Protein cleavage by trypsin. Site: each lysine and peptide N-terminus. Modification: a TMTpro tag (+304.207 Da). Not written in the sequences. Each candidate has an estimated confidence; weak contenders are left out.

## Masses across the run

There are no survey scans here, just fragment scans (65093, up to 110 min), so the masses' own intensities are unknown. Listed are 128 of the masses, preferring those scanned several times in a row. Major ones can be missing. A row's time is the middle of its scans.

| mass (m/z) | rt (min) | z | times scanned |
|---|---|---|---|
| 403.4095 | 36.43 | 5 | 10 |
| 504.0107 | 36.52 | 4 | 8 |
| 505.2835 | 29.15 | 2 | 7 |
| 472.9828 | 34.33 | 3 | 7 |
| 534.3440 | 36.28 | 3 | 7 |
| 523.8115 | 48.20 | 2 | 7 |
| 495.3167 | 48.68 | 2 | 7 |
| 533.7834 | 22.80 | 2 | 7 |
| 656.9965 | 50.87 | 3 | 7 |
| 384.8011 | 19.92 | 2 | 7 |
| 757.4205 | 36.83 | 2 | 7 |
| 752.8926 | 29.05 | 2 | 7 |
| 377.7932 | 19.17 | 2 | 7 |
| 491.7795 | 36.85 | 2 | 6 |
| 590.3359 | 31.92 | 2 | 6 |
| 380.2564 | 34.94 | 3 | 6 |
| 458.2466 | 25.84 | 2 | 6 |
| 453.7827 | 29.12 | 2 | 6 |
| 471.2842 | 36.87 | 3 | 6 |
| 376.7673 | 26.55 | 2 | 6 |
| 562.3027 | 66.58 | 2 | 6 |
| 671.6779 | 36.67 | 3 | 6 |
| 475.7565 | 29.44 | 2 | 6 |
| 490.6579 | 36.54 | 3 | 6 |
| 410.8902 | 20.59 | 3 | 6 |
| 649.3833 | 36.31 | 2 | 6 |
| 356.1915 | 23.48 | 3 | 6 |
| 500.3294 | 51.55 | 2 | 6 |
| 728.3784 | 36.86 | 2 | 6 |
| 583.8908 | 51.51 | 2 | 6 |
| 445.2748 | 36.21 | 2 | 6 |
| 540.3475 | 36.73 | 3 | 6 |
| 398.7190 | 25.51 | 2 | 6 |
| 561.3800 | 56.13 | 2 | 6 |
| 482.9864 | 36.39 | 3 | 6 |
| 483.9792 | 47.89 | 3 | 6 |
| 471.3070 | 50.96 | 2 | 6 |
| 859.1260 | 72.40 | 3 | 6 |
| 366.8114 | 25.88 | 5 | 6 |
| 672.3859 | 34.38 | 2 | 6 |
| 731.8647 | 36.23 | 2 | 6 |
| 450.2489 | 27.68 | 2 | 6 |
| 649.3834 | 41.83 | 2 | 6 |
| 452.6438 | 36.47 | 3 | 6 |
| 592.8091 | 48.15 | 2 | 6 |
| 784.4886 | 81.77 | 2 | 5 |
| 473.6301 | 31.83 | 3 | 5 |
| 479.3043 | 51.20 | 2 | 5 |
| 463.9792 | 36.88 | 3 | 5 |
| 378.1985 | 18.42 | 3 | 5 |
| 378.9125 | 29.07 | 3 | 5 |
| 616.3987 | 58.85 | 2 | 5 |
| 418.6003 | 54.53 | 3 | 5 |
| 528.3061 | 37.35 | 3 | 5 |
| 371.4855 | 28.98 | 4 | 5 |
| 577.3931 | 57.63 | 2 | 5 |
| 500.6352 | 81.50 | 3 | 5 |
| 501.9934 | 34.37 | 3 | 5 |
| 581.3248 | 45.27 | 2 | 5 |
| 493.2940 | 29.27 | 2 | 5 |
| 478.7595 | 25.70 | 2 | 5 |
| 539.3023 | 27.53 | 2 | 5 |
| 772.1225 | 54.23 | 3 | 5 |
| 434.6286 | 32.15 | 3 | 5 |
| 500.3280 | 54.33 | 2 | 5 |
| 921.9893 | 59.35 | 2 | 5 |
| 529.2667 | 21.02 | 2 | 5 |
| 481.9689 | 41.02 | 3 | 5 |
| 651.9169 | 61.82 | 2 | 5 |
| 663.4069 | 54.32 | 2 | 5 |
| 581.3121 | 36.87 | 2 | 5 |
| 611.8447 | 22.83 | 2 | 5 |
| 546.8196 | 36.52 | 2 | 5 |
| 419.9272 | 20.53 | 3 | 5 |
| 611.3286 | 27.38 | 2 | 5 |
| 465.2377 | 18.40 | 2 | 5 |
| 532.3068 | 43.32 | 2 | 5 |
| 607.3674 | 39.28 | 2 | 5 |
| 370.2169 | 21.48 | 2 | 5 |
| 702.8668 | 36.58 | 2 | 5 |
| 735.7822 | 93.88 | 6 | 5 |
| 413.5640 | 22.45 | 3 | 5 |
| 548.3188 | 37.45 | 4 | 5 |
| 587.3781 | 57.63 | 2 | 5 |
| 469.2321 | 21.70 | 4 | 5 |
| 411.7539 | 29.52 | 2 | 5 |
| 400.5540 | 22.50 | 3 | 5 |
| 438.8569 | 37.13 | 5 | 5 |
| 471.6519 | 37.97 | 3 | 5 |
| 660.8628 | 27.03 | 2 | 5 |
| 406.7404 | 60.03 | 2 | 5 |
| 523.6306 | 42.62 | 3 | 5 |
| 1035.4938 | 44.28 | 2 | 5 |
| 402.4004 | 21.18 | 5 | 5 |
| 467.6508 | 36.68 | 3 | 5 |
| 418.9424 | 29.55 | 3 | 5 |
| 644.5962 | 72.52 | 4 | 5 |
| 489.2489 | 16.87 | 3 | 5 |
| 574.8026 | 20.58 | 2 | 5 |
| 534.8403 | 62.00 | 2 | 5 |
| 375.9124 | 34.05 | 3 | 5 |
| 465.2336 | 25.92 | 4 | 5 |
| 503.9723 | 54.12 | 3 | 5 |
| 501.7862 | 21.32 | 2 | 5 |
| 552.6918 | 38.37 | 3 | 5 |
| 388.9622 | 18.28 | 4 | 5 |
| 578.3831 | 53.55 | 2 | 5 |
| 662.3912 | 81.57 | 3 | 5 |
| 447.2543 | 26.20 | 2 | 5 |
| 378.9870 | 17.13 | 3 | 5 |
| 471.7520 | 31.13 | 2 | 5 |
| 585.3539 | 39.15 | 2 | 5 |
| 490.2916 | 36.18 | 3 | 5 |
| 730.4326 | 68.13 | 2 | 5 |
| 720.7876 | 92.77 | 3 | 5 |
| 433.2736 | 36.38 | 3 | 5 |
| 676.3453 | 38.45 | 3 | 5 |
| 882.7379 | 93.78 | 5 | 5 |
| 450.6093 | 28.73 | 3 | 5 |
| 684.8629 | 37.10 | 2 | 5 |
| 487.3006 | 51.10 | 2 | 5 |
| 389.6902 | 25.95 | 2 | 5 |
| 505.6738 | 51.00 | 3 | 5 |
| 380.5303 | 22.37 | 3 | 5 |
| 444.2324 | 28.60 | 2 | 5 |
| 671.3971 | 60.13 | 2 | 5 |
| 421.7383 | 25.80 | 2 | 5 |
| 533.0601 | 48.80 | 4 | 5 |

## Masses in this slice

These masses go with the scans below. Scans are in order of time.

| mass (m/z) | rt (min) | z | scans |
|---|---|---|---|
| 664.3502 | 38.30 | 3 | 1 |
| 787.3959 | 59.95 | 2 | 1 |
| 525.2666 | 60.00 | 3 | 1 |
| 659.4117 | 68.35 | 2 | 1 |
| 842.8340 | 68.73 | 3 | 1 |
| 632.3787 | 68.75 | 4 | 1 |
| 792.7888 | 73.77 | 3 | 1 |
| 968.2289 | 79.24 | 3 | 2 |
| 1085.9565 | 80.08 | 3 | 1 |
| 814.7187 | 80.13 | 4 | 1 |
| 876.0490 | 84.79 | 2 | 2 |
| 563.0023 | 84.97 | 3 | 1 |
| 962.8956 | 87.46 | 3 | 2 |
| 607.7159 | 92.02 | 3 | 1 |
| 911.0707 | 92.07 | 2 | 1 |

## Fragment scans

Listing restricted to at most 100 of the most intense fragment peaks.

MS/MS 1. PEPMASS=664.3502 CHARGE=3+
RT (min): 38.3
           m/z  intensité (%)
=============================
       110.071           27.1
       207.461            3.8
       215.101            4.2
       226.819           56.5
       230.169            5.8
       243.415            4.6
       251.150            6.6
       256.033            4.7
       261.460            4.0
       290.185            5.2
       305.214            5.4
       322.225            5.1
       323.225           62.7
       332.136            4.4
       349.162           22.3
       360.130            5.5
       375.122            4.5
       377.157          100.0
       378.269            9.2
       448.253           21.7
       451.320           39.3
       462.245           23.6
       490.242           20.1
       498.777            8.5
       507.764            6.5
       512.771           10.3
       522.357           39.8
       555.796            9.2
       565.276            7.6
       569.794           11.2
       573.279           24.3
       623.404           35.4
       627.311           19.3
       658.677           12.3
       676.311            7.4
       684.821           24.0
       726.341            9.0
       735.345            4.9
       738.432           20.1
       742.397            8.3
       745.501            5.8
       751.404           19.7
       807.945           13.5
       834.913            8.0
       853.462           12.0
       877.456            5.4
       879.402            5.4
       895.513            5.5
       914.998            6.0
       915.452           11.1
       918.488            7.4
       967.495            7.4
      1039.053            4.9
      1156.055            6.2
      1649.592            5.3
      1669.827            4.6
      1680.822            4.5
Top candidate: Q(-nh3)QHLTENDDTAK
Certainty: 0.35
Could also be: QQ(-nh3)HLTENDDTAK 0.35
Same sequence; the site is what is uncertain.
Interpreted peaks for the leading candidate: 451.320 y1, 522.357 y2, 623.404 y3, 738.432 y4, 853.462 y5, 967.495 y6, 448.253 b5++, 512.771 b6++, 569.794 b7++, 627.311 b8++, 684.821 b9++, 735.345 b10++, 676.311 b9-NH3++, 726.341 b10-H2O++, 658.677 parent-NH3+++, 110.071 imm H, 305.214 cleaved tag

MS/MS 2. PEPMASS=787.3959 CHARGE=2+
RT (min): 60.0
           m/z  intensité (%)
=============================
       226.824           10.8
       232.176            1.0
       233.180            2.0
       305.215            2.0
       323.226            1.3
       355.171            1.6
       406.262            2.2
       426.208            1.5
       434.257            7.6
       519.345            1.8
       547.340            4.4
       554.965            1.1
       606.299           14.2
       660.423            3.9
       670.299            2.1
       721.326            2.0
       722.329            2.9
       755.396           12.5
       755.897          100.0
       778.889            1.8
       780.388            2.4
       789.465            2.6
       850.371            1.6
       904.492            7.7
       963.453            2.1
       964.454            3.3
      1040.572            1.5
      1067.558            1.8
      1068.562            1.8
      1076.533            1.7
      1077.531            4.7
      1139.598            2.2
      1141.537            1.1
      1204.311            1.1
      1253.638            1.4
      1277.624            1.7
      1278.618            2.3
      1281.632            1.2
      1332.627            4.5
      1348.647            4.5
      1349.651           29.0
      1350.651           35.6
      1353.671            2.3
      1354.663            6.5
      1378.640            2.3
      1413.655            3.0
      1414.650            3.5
Top candidate: EILEDYAGGM(ox)R
Certainty: 0.90
Interpreted peaks: 670.299 y6, 434.257 b1, 547.340 b2, 660.423 b3, 789.465 b4, 904.492 b5, 1067.558 b6, 606.299 y6-CH4SO, 721.326 y7-CH4SO, 850.371 y8-CH4SO, 963.453 y9-CH4SO, 1076.533 y10-CH4SO, 406.262 a1, 519.345 a2, 755.396 parent-CH4SO++, 778.889 parent-NH3++, 305.215 cleaved tag, 1068.562 b6 13C

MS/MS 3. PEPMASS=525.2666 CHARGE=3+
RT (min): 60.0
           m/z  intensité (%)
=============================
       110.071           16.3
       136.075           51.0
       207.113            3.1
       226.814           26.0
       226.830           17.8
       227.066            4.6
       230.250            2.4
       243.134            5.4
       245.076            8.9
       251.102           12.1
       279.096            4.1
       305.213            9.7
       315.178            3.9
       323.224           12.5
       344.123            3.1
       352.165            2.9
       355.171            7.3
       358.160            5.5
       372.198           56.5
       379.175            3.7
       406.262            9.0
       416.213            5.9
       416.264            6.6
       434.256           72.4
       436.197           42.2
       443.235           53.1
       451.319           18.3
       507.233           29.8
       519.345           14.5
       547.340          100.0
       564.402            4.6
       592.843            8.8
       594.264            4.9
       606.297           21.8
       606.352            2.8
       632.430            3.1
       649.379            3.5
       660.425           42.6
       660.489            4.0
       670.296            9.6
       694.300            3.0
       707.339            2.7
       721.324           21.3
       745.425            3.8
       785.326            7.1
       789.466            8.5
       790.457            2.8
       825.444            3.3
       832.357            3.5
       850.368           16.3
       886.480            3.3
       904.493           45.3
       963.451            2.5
The same neutral mass as scan 2, at another charge and at about the same time. The peaks in common include that scan's b1, b2, b3, b4, b5 and y6.
Top candidate: EILEDYAGGM(ox)R
Certainty: 0.99
Interpreted peaks: 379.175 y3, 436.197 y4, 507.233 y5, 670.296 y6, 785.326 y7, 434.256 b1, 547.340 b2, 660.425 b3, 789.466 b4, 904.493 b5, 315.178 y3-CH4SO, 372.198 y4-CH4SO, 443.235 y5-CH4SO, 606.297 y6-CH4SO, 721.324 y7-CH4SO, 850.368 y8-CH4SO, 963.451 y9-CH4SO, 886.480 b5-H2O, 406.262 a1, 519.345 a2, 632.430 a3, 227.066 internal ED-H2O, 243.134 internal LE, 245.076 internal ED, 251.102 internal DY-CO, 279.096 internal DY, 358.160 internal LED, 136.075 imm Y, 305.213 cleaved tag

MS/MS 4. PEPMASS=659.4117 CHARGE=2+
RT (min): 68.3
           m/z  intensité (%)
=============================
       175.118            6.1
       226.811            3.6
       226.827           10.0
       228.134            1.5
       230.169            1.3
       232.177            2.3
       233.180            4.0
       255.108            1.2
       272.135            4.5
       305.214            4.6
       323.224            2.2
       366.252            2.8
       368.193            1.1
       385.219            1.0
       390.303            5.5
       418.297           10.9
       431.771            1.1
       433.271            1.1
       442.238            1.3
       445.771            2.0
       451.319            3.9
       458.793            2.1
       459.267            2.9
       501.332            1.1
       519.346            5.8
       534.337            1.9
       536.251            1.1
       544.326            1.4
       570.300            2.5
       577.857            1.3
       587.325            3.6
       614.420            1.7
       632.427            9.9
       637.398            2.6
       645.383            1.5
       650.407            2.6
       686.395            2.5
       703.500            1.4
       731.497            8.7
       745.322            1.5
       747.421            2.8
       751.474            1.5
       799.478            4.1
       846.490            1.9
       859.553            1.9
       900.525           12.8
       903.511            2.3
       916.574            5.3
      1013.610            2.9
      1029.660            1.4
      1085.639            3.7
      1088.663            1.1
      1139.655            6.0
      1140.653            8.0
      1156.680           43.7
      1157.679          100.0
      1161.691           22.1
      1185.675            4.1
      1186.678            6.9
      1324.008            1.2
Top candidate: ITLVQGLNR
Certainty: 0.99
Interpreted peaks: 175.118 y1, 459.267 y4, 587.325 y5, 686.395 y6, 799.478 y7, 900.525 y8, 418.297 b1, 519.346 b2, 632.427 b3, 731.497 b4, 859.553 b5, 916.574 b6, 1029.660 b7, 272.135 y2-NH3, 385.219 y3-NH3, 442.238 y4-NH3, 570.300 y5-NH3, 501.332 b2-H2O, 614.420 b3-H2O, 390.303 a1, 703.500 a4, 650.407 parent-H2O++, 305.214 cleaved tag

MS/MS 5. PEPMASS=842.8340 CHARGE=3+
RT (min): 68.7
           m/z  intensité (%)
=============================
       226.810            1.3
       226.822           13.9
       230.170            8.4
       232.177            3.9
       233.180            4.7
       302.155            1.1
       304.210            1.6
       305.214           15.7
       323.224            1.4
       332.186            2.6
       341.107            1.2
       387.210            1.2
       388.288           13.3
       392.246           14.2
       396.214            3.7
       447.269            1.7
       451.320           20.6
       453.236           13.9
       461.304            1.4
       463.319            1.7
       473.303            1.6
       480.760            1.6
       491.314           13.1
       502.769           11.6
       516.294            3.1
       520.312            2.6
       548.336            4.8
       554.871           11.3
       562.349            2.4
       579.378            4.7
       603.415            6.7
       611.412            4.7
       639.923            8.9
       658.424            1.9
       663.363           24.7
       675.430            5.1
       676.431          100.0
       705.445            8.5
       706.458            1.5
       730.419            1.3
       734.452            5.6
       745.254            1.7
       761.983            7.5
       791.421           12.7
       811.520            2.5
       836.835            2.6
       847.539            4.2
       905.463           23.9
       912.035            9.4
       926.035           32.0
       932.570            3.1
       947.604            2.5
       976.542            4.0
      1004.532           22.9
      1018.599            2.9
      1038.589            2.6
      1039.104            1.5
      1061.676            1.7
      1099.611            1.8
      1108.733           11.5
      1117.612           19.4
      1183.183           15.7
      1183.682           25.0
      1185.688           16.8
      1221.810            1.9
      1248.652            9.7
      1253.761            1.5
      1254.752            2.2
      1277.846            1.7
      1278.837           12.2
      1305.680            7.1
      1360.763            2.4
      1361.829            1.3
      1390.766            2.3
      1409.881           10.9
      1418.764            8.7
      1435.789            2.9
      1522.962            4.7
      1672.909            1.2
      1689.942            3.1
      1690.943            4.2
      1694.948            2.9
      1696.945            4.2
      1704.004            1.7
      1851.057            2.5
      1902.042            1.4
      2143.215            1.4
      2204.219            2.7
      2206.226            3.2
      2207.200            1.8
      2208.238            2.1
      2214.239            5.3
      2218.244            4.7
Top candidate: SVGDQNVIMGLKPQK
Certainty: 0.75
Could also be: SVGDQNVIMGIKPQK 0.20
The sequence fits with Ile and with Leu.
Interpreted peaks for the leading candidate: 451.320 y1, 579.378 y2, 676.431 y3, 1108.733 y4, 554.871 y4++, 1221.810 y5, 611.412 y5++, 1278.837 y6, 639.923 y6++, 1409.881 y7, 705.445 y7++, 1522.962 y8, 761.983 y8++, 811.520 y9++, 932.570 y11++, 1018.599 y13++, 392.246 b1, 491.314 b2, 548.336 b3, 663.363 b4, 791.421 b5, 905.463 b6, 1004.532 b7, 1117.612 b8, 1248.652 b9, 1305.680 b10, 1418.764 b11, 1851.057 b12, 926.035 b12++, 1038.589 b14++, 562.349 y2-NH3, 658.424 y3-H2O, 473.303 b2-H2O, 1099.611 b8-H2O, 463.319 a2, 976.542 a7, 1390.766 a11, 836.835 parent-H2O+++, 302.155 internal IMG, 603.415 internal GLK, 734.452 internal MGLK, 305.214 cleaved tag

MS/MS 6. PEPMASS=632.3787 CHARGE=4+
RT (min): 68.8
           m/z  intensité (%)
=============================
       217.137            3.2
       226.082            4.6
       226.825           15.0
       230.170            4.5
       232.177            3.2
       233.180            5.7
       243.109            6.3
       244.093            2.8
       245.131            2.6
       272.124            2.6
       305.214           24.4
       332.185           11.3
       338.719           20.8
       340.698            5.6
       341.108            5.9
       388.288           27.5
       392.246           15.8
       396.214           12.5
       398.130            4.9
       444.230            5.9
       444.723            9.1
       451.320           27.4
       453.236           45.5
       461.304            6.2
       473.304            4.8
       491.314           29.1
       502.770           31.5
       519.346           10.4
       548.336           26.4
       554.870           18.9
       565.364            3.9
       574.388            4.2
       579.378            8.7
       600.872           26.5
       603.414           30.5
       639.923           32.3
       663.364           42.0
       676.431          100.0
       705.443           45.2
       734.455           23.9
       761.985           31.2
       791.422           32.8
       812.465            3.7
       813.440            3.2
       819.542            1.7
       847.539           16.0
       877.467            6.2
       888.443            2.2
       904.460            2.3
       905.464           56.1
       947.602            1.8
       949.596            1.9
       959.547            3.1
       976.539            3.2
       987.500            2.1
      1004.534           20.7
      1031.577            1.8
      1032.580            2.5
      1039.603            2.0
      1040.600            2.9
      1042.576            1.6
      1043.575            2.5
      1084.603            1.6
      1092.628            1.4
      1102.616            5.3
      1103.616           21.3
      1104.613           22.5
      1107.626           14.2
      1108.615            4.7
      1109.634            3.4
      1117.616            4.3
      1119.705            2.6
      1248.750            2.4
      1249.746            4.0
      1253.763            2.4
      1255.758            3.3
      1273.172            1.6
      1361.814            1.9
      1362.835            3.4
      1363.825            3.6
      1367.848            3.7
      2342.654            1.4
Top candidate: SVGDQNVIMGLKPQK
Certainty: 0.75
Could also be: SVGDQNVIMGIKPQK 0.20
The sequence fits with Ile and with Leu.
Interpreted peaks for the leading candidate: 451.320 y1, 579.378 y2, 676.431 y3, 338.719 y3++, 554.870 y4++, 639.923 y6++, 705.443 y7++, 761.985 y8++, 392.246 b1, 491.314 b2, 548.336 b3, 663.364 b4, 791.422 b5, 905.464 b6, 1004.534 b7, 1117.616 b8, 473.304 b2-H2O, 888.443 b6-NH3, 987.500 b7-NH3, 877.467 a6, 976.539 a7, 217.137 internal IM-CO, 243.109 internal QN, 244.093 internal DQ, 245.131 internal IM, 272.124 internal VGD, 603.414 internal GLK, 734.455 internal MGLK, 305.214 cleaved tag

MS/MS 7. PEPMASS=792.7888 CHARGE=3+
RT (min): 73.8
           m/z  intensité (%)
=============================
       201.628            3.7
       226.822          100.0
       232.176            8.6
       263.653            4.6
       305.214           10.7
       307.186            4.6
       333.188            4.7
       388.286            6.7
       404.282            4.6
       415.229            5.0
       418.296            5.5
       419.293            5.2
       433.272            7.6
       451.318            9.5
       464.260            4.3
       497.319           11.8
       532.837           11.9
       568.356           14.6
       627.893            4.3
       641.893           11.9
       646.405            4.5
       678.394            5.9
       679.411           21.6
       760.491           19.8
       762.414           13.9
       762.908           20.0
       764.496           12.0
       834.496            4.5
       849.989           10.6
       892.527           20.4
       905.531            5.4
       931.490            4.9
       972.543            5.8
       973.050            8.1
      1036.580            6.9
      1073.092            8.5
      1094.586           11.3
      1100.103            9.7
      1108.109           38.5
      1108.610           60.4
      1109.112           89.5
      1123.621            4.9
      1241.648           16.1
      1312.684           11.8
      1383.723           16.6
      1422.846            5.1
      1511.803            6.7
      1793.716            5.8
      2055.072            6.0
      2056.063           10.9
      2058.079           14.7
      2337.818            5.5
Top candidate: QKQAAFSDTIFVVGTR
Certainty: 0.99
Interpreted peaks: 333.188 y3, 678.394 y6, 892.527 y8, 1094.586 y10, 1241.648 y11, 1312.684 y12, 1383.723 y13, 972.543 y15++, 433.272 b1, 497.319 b3++, 532.837 b4++, 568.356 b5++, 641.893 b6++, 849.989 b10++, 973.050 b12++, 415.229 y4-NH3, 305.214 cleaved tag

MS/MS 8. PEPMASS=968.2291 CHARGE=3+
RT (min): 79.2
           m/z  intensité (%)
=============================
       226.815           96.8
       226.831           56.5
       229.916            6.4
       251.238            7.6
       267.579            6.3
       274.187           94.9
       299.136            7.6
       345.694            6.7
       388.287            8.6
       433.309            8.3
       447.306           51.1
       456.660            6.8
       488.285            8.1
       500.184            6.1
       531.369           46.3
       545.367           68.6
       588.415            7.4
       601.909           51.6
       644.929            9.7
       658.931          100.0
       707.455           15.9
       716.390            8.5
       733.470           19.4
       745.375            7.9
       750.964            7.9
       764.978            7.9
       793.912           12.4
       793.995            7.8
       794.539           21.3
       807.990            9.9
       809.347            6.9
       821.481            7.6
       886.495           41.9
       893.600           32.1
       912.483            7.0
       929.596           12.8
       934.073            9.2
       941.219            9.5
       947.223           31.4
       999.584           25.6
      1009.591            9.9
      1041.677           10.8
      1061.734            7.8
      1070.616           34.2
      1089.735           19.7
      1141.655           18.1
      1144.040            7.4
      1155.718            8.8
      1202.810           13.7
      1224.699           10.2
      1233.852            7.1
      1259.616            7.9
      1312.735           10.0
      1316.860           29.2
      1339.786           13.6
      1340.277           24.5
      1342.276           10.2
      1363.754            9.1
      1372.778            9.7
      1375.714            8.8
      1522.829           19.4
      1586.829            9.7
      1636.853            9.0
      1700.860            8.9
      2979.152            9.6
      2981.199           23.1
Top candidate: GKVPVINPNSM(ox)AALGIEVVDVR
Certainty: 0.99
Interpreted peaks: 274.187 y2, 488.285 y4, 716.390 y6, 886.495 y8, 999.584 y9, 1070.616 y10, 1141.655 y11, 1375.714 y13, 745.375 y14++, 1586.829 y15, 793.912 y15++, 1700.860 y16, 794.539 b2, 893.600 b3, 447.306 b3++, 1089.735 b5, 545.367 b5++, 1202.810 b6, 601.909 b6++, 1316.860 b7, 658.931 b7++, 707.455 b8++, 807.990 b10++, 1224.699 y12-CH4SO, 1522.829 y15-CH4SO, 1636.853 y16-CH4SO, 1061.734 a5, 299.136 internal PNS

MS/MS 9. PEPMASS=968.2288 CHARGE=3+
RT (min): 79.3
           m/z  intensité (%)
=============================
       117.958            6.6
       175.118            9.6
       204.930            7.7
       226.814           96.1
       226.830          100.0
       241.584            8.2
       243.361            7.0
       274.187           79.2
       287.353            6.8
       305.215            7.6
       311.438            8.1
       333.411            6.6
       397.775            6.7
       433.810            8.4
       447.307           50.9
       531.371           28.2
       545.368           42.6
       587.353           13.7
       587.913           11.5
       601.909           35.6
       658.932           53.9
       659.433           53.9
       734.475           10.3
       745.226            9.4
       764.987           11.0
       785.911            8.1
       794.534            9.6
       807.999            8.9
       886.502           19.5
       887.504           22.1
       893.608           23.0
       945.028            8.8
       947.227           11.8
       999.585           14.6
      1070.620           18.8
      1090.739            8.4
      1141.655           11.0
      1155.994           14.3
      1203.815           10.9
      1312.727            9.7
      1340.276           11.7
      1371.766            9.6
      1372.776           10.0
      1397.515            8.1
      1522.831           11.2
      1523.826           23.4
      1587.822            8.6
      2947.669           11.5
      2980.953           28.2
The same precursor as scan 8 and at about the same time. Shared peaks include that scan's b6++, b7++, b10++, y2, y8, y9, y10 and y11.
Top candidate: GKVPVINPNSM(ox)AALGIEVVDVR
Certainty: 0.99
Interpreted peaks: 175.118 y1, 274.187 y2, 587.353 y5, 886.502 y8, 999.585 y9, 1070.620 y10, 1141.655 y11, 794.534 b2, 397.775 b2++, 893.608 b3, 447.307 b3++, 545.368 b5++, 601.909 b6++, 658.932 b7++, 807.999 b10++, 1522.831 y15-CH4SO, 305.215 cleaved tag, 659.433 b7++ 13C, 887.504 y8 13C

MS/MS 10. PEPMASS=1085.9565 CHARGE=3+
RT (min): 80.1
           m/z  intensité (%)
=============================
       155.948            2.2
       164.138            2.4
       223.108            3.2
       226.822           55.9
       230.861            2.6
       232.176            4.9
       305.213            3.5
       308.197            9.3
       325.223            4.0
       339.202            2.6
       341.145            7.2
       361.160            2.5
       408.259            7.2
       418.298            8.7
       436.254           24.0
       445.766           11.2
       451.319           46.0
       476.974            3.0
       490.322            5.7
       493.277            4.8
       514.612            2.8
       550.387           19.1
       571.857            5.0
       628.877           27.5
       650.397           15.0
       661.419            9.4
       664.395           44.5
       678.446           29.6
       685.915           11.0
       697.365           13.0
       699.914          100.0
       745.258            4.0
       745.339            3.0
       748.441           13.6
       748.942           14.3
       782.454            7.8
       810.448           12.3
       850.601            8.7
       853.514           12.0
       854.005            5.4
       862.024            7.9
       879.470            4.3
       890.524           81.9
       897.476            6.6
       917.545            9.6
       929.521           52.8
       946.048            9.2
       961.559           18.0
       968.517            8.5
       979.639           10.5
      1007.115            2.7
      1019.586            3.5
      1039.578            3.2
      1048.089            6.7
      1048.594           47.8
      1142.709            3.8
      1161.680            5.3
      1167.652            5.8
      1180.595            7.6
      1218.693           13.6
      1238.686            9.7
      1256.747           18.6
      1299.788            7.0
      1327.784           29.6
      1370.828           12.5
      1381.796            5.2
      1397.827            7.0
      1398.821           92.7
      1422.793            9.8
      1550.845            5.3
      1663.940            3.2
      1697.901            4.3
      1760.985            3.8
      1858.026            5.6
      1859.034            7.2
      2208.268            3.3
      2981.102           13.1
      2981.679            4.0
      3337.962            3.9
Top candidate: LKEYNAAPPLQGFGISAPDQVK
Certainty: 0.99
Interpreted peaks: 451.319 y1, 550.387 y2, 678.446 y3, 890.524 y5, 445.766 y5++, 961.559 y6, 1048.594 y7, 1161.680 y8, 1218.693 y9, 1422.793 y11, 1550.845 y12, 1663.940 y13, 1760.985 y14, 1858.026 y15, 929.521 y15++, 418.298 b1, 850.601 b2, 979.639 b3, 490.322 b3++, 1142.709 b4, 571.857 b4++, 1256.747 b5, 628.877 b5++, 1327.784 b6, 664.395 b6++, 1398.821 b7, 699.914 b7++, 748.441 b8++, 853.514 b10++, 917.545 b11++, 946.048 b12++, 1019.586 b13++, 1048.089 b14++, 2208.268 b15, 661.419 y3-NH3, 1381.796 b7-NH3, 1039.578 b14-NH3++, 1299.788 a6, 1370.828 a7, 308.197 internal PPL, 339.202 internal PLQ, 341.145 internal PDQ, 436.254 internal PPLQ, 493.277 internal PPLQG, 305.213 cleaved tag, 748.942 b8++ 13C, 1859.034 y15 13C

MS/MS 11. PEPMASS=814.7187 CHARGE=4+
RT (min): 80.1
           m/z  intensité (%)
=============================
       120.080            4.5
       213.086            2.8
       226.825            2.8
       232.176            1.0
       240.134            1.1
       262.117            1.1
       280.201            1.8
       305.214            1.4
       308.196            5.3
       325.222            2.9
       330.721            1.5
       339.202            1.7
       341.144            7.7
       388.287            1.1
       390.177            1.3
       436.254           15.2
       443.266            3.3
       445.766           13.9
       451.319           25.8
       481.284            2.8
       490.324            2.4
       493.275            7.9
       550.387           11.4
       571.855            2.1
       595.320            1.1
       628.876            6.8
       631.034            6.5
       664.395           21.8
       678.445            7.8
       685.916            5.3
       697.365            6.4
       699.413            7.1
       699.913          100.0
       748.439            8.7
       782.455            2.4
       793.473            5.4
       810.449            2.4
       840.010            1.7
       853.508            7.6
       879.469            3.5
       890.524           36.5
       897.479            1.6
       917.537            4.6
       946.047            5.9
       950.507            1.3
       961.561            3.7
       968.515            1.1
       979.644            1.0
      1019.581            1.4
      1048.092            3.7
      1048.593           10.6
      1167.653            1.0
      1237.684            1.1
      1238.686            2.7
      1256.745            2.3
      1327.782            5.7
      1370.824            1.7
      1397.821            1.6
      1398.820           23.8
Same neutral mass as scan 10, at another charge and at about the same time. The peaks in common include that scan's b14++, y1, y2, y3, y5, y5++, y6 and y7.
Top candidate: LKEYNAAPPLQGFGISAPDQVK
Certainty: 0.99
Interpreted peaks: 451.319 y1, 550.387 y2, 678.445 y3, 793.473 y4, 890.524 y5, 445.766 y5++, 961.561 y6, 481.284 y6++, 1048.593 y7, 979.644 b3, 490.324 b3++, 571.855 b4++, 1256.745 b5, 628.876 b5++, 1327.782 b6, 664.395 b6++, 1398.820 b7, 699.913 b7++, 748.439 b8++, 853.508 b10++, 917.537 b11++, 946.047 b12++, 1019.581 b13++, 1048.092 b14++, 1370.824 a7, 213.086 internal PD, 240.134 internal AAP, 262.117 internal GFG, 308.196 internal PPL, 339.202 internal PLQ, 341.144 internal PDQ, 390.177 internal QGFG, 436.254 internal PPLQ, 493.275 internal PPLQG, 120.080 imm F, 305.214 cleaved tag

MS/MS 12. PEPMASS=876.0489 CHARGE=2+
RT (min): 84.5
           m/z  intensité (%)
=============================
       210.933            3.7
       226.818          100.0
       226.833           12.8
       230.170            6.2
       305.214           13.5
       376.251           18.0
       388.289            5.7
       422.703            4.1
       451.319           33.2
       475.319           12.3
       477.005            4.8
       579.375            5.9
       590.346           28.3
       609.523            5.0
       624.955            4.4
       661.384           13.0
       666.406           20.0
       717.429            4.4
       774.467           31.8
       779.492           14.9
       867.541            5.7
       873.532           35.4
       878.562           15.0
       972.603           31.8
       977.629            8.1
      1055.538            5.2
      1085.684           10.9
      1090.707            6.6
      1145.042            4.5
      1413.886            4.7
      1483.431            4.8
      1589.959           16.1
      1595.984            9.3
Top candidate: AVDALVVLSQK
Certainty: 0.99
Interpreted peaks: 451.319 y1, 579.375 y2, 666.406 y3, 779.492 y4, 878.562 y5, 977.629 y6, 1090.707 y7, 376.251 b1, 475.319 b2, 590.346 b3, 661.384 b4, 774.467 b5, 873.532 b6, 972.603 b7, 1085.684 b8, 867.541 parent-NH3++, 305.214 cleaved tag

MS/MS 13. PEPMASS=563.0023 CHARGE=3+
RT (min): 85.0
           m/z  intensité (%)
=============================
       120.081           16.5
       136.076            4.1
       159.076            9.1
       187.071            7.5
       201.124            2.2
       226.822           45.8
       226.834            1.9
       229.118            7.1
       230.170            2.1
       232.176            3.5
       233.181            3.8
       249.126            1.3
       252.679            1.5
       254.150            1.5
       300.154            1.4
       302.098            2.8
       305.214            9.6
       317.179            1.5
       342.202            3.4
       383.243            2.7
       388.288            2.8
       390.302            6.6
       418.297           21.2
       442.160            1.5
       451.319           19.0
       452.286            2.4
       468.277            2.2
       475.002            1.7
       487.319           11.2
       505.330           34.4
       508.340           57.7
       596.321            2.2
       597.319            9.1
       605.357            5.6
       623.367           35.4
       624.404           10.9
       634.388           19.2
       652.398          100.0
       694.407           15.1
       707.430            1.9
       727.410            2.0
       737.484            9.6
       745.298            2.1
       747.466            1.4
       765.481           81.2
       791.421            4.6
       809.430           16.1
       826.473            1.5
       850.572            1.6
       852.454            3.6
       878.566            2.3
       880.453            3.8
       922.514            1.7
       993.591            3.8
Top candidate: ISFLIDADGK
Certainty: 0.99
Interpreted peaks: 451.319 y1, 508.340 y2, 623.367 y3, 694.407 y4, 809.430 y5, 922.514 y6, 418.297 b1, 505.330 b2, 652.398 b3, 765.481 b4, 878.566 b5, 993.591 b6, 605.357 y3-H2O, 791.421 y5-H2O, 487.319 b2-H2O, 634.388 b3-H2O, 747.466 b4-H2O, 390.302 a1, 624.404 a3, 737.484 a4, 850.572 a5, 159.076 internal DA-CO, 187.071 internal DA, 201.124 internal ID-CO, 229.118 internal ID, 300.154 internal IDA, 302.098 internal DAD, 342.202 internal LID, 120.081 imm F, 305.214 cleaved tag

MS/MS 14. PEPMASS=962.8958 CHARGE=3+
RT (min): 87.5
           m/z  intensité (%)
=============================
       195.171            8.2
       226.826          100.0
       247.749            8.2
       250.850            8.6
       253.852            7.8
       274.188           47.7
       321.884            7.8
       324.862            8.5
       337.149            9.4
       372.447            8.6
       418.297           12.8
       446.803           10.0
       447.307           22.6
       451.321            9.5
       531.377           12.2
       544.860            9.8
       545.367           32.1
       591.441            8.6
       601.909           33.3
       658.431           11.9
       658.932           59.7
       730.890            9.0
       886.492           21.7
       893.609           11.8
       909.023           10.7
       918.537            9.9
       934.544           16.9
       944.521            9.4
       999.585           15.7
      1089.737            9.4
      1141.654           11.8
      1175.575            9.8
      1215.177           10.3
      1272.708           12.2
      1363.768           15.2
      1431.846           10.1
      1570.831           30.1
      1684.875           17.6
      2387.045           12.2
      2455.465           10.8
Compared with scan 9, this peptide measures about 16.00 Da lighter. The peaks in common include that scan's b3++, b5++, b6++, b7++, y2, y8, y9 and y11.
Top candidate: GKVPVINPNSMAALGIEVVDVR
Certainty: 0.90
Interpreted peaks: 274.188 y2, 886.492 y8, 999.585 y9, 1141.654 y11, 1272.708 y12, 1570.831 y15, 1684.875 y16, 893.609 b3, 447.307 b3++, 1089.737 b5, 545.367 b5++, 601.909 b6++, 658.932 b7++, 909.023 b12++

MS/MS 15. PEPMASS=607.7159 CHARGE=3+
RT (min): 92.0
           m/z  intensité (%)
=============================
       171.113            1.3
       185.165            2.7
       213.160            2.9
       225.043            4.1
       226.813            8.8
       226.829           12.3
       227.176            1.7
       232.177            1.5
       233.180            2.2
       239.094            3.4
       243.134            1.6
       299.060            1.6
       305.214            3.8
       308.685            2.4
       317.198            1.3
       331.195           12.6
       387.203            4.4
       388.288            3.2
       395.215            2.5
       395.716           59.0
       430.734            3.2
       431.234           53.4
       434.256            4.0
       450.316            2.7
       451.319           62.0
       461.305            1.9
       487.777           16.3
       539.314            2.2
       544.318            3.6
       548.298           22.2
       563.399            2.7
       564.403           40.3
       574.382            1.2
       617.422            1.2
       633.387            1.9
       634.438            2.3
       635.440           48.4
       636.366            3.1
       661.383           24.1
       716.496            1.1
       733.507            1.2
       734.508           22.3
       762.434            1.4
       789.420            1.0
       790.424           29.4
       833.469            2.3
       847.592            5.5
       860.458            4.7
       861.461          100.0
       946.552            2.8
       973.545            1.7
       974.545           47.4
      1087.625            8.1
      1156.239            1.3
Top candidate: ENLEALLVALK
Certainty: 0.99
Interpreted peaks: 451.319 y1, 564.403 y2, 635.440 y3, 734.508 y4, 847.592 y5, 434.256 b1, 548.298 b2, 661.383 b3, 790.424 b4, 861.461 b5, 974.545 b6, 1087.625 b7, 716.496 y4-H2O, 633.387 a3, 762.434 a4, 833.469 a5, 946.552 a6, 171.113 internal VA, 185.165 internal LV-CO, 213.160 internal LV, 227.176 internal LL, 243.134 internal LE, 305.214 cleaved tag

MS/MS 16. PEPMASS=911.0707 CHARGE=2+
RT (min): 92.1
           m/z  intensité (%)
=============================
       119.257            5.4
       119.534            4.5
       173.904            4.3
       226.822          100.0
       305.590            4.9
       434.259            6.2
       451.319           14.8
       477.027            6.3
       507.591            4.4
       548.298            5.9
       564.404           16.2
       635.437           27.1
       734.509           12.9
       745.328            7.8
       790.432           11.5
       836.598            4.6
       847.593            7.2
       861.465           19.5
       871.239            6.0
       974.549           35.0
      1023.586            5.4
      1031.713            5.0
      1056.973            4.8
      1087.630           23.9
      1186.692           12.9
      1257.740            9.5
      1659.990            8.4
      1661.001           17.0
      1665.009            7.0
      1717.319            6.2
Same neutral mass as scan 15, in a different charge state and at about the same time. Recurring here: that scan's b5, b6, b7, y1, y2, y3, y4 and y5.
Top candidate: ENLEALLVALK
Certainty: 0.99
Interpreted peaks: 451.319 y1, 564.404 y2, 635.437 y3, 734.509 y4, 847.593 y5, 1031.713 y7, 434.259 b1, 548.298 b2, 790.432 b4, 861.465 b5, 974.549 b6, 1087.630 b7, 1186.692 b8, 1257.740 b9

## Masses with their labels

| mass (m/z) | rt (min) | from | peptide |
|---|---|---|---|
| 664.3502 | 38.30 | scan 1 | Q(-nh3)QHLTENDDTAK (only a guess) |
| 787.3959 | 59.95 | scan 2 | EILEDYAGGM(ox)R |
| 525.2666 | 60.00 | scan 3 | EILEDYAGGM(ox)R |
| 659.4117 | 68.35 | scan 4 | ITLVQGLNR |
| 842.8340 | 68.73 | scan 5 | SVGDQNVIMGLKPQK (I or L uncertain) |
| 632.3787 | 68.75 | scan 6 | SVGDQNVIMGLKPQK (I or L uncertain) |
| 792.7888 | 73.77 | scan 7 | QKQAAFSDTIFVVGTR |
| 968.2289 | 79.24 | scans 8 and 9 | GKVPVINPNSM(ox)AALGIEVVDVR |
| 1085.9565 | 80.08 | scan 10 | LKEYNAAPPLQGFGISAPDQVK |
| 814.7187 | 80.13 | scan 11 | LKEYNAAPPLQGFGISAPDQVK |
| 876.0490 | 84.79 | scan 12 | AVDALVVLSQK |
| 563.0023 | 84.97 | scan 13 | ISFLIDADGK |
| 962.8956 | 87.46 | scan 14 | GKVPVINPNSMAALGIEVVDVR |
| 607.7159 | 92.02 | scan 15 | ENLEALLVALK |
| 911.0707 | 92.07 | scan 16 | ENLEALLVALK |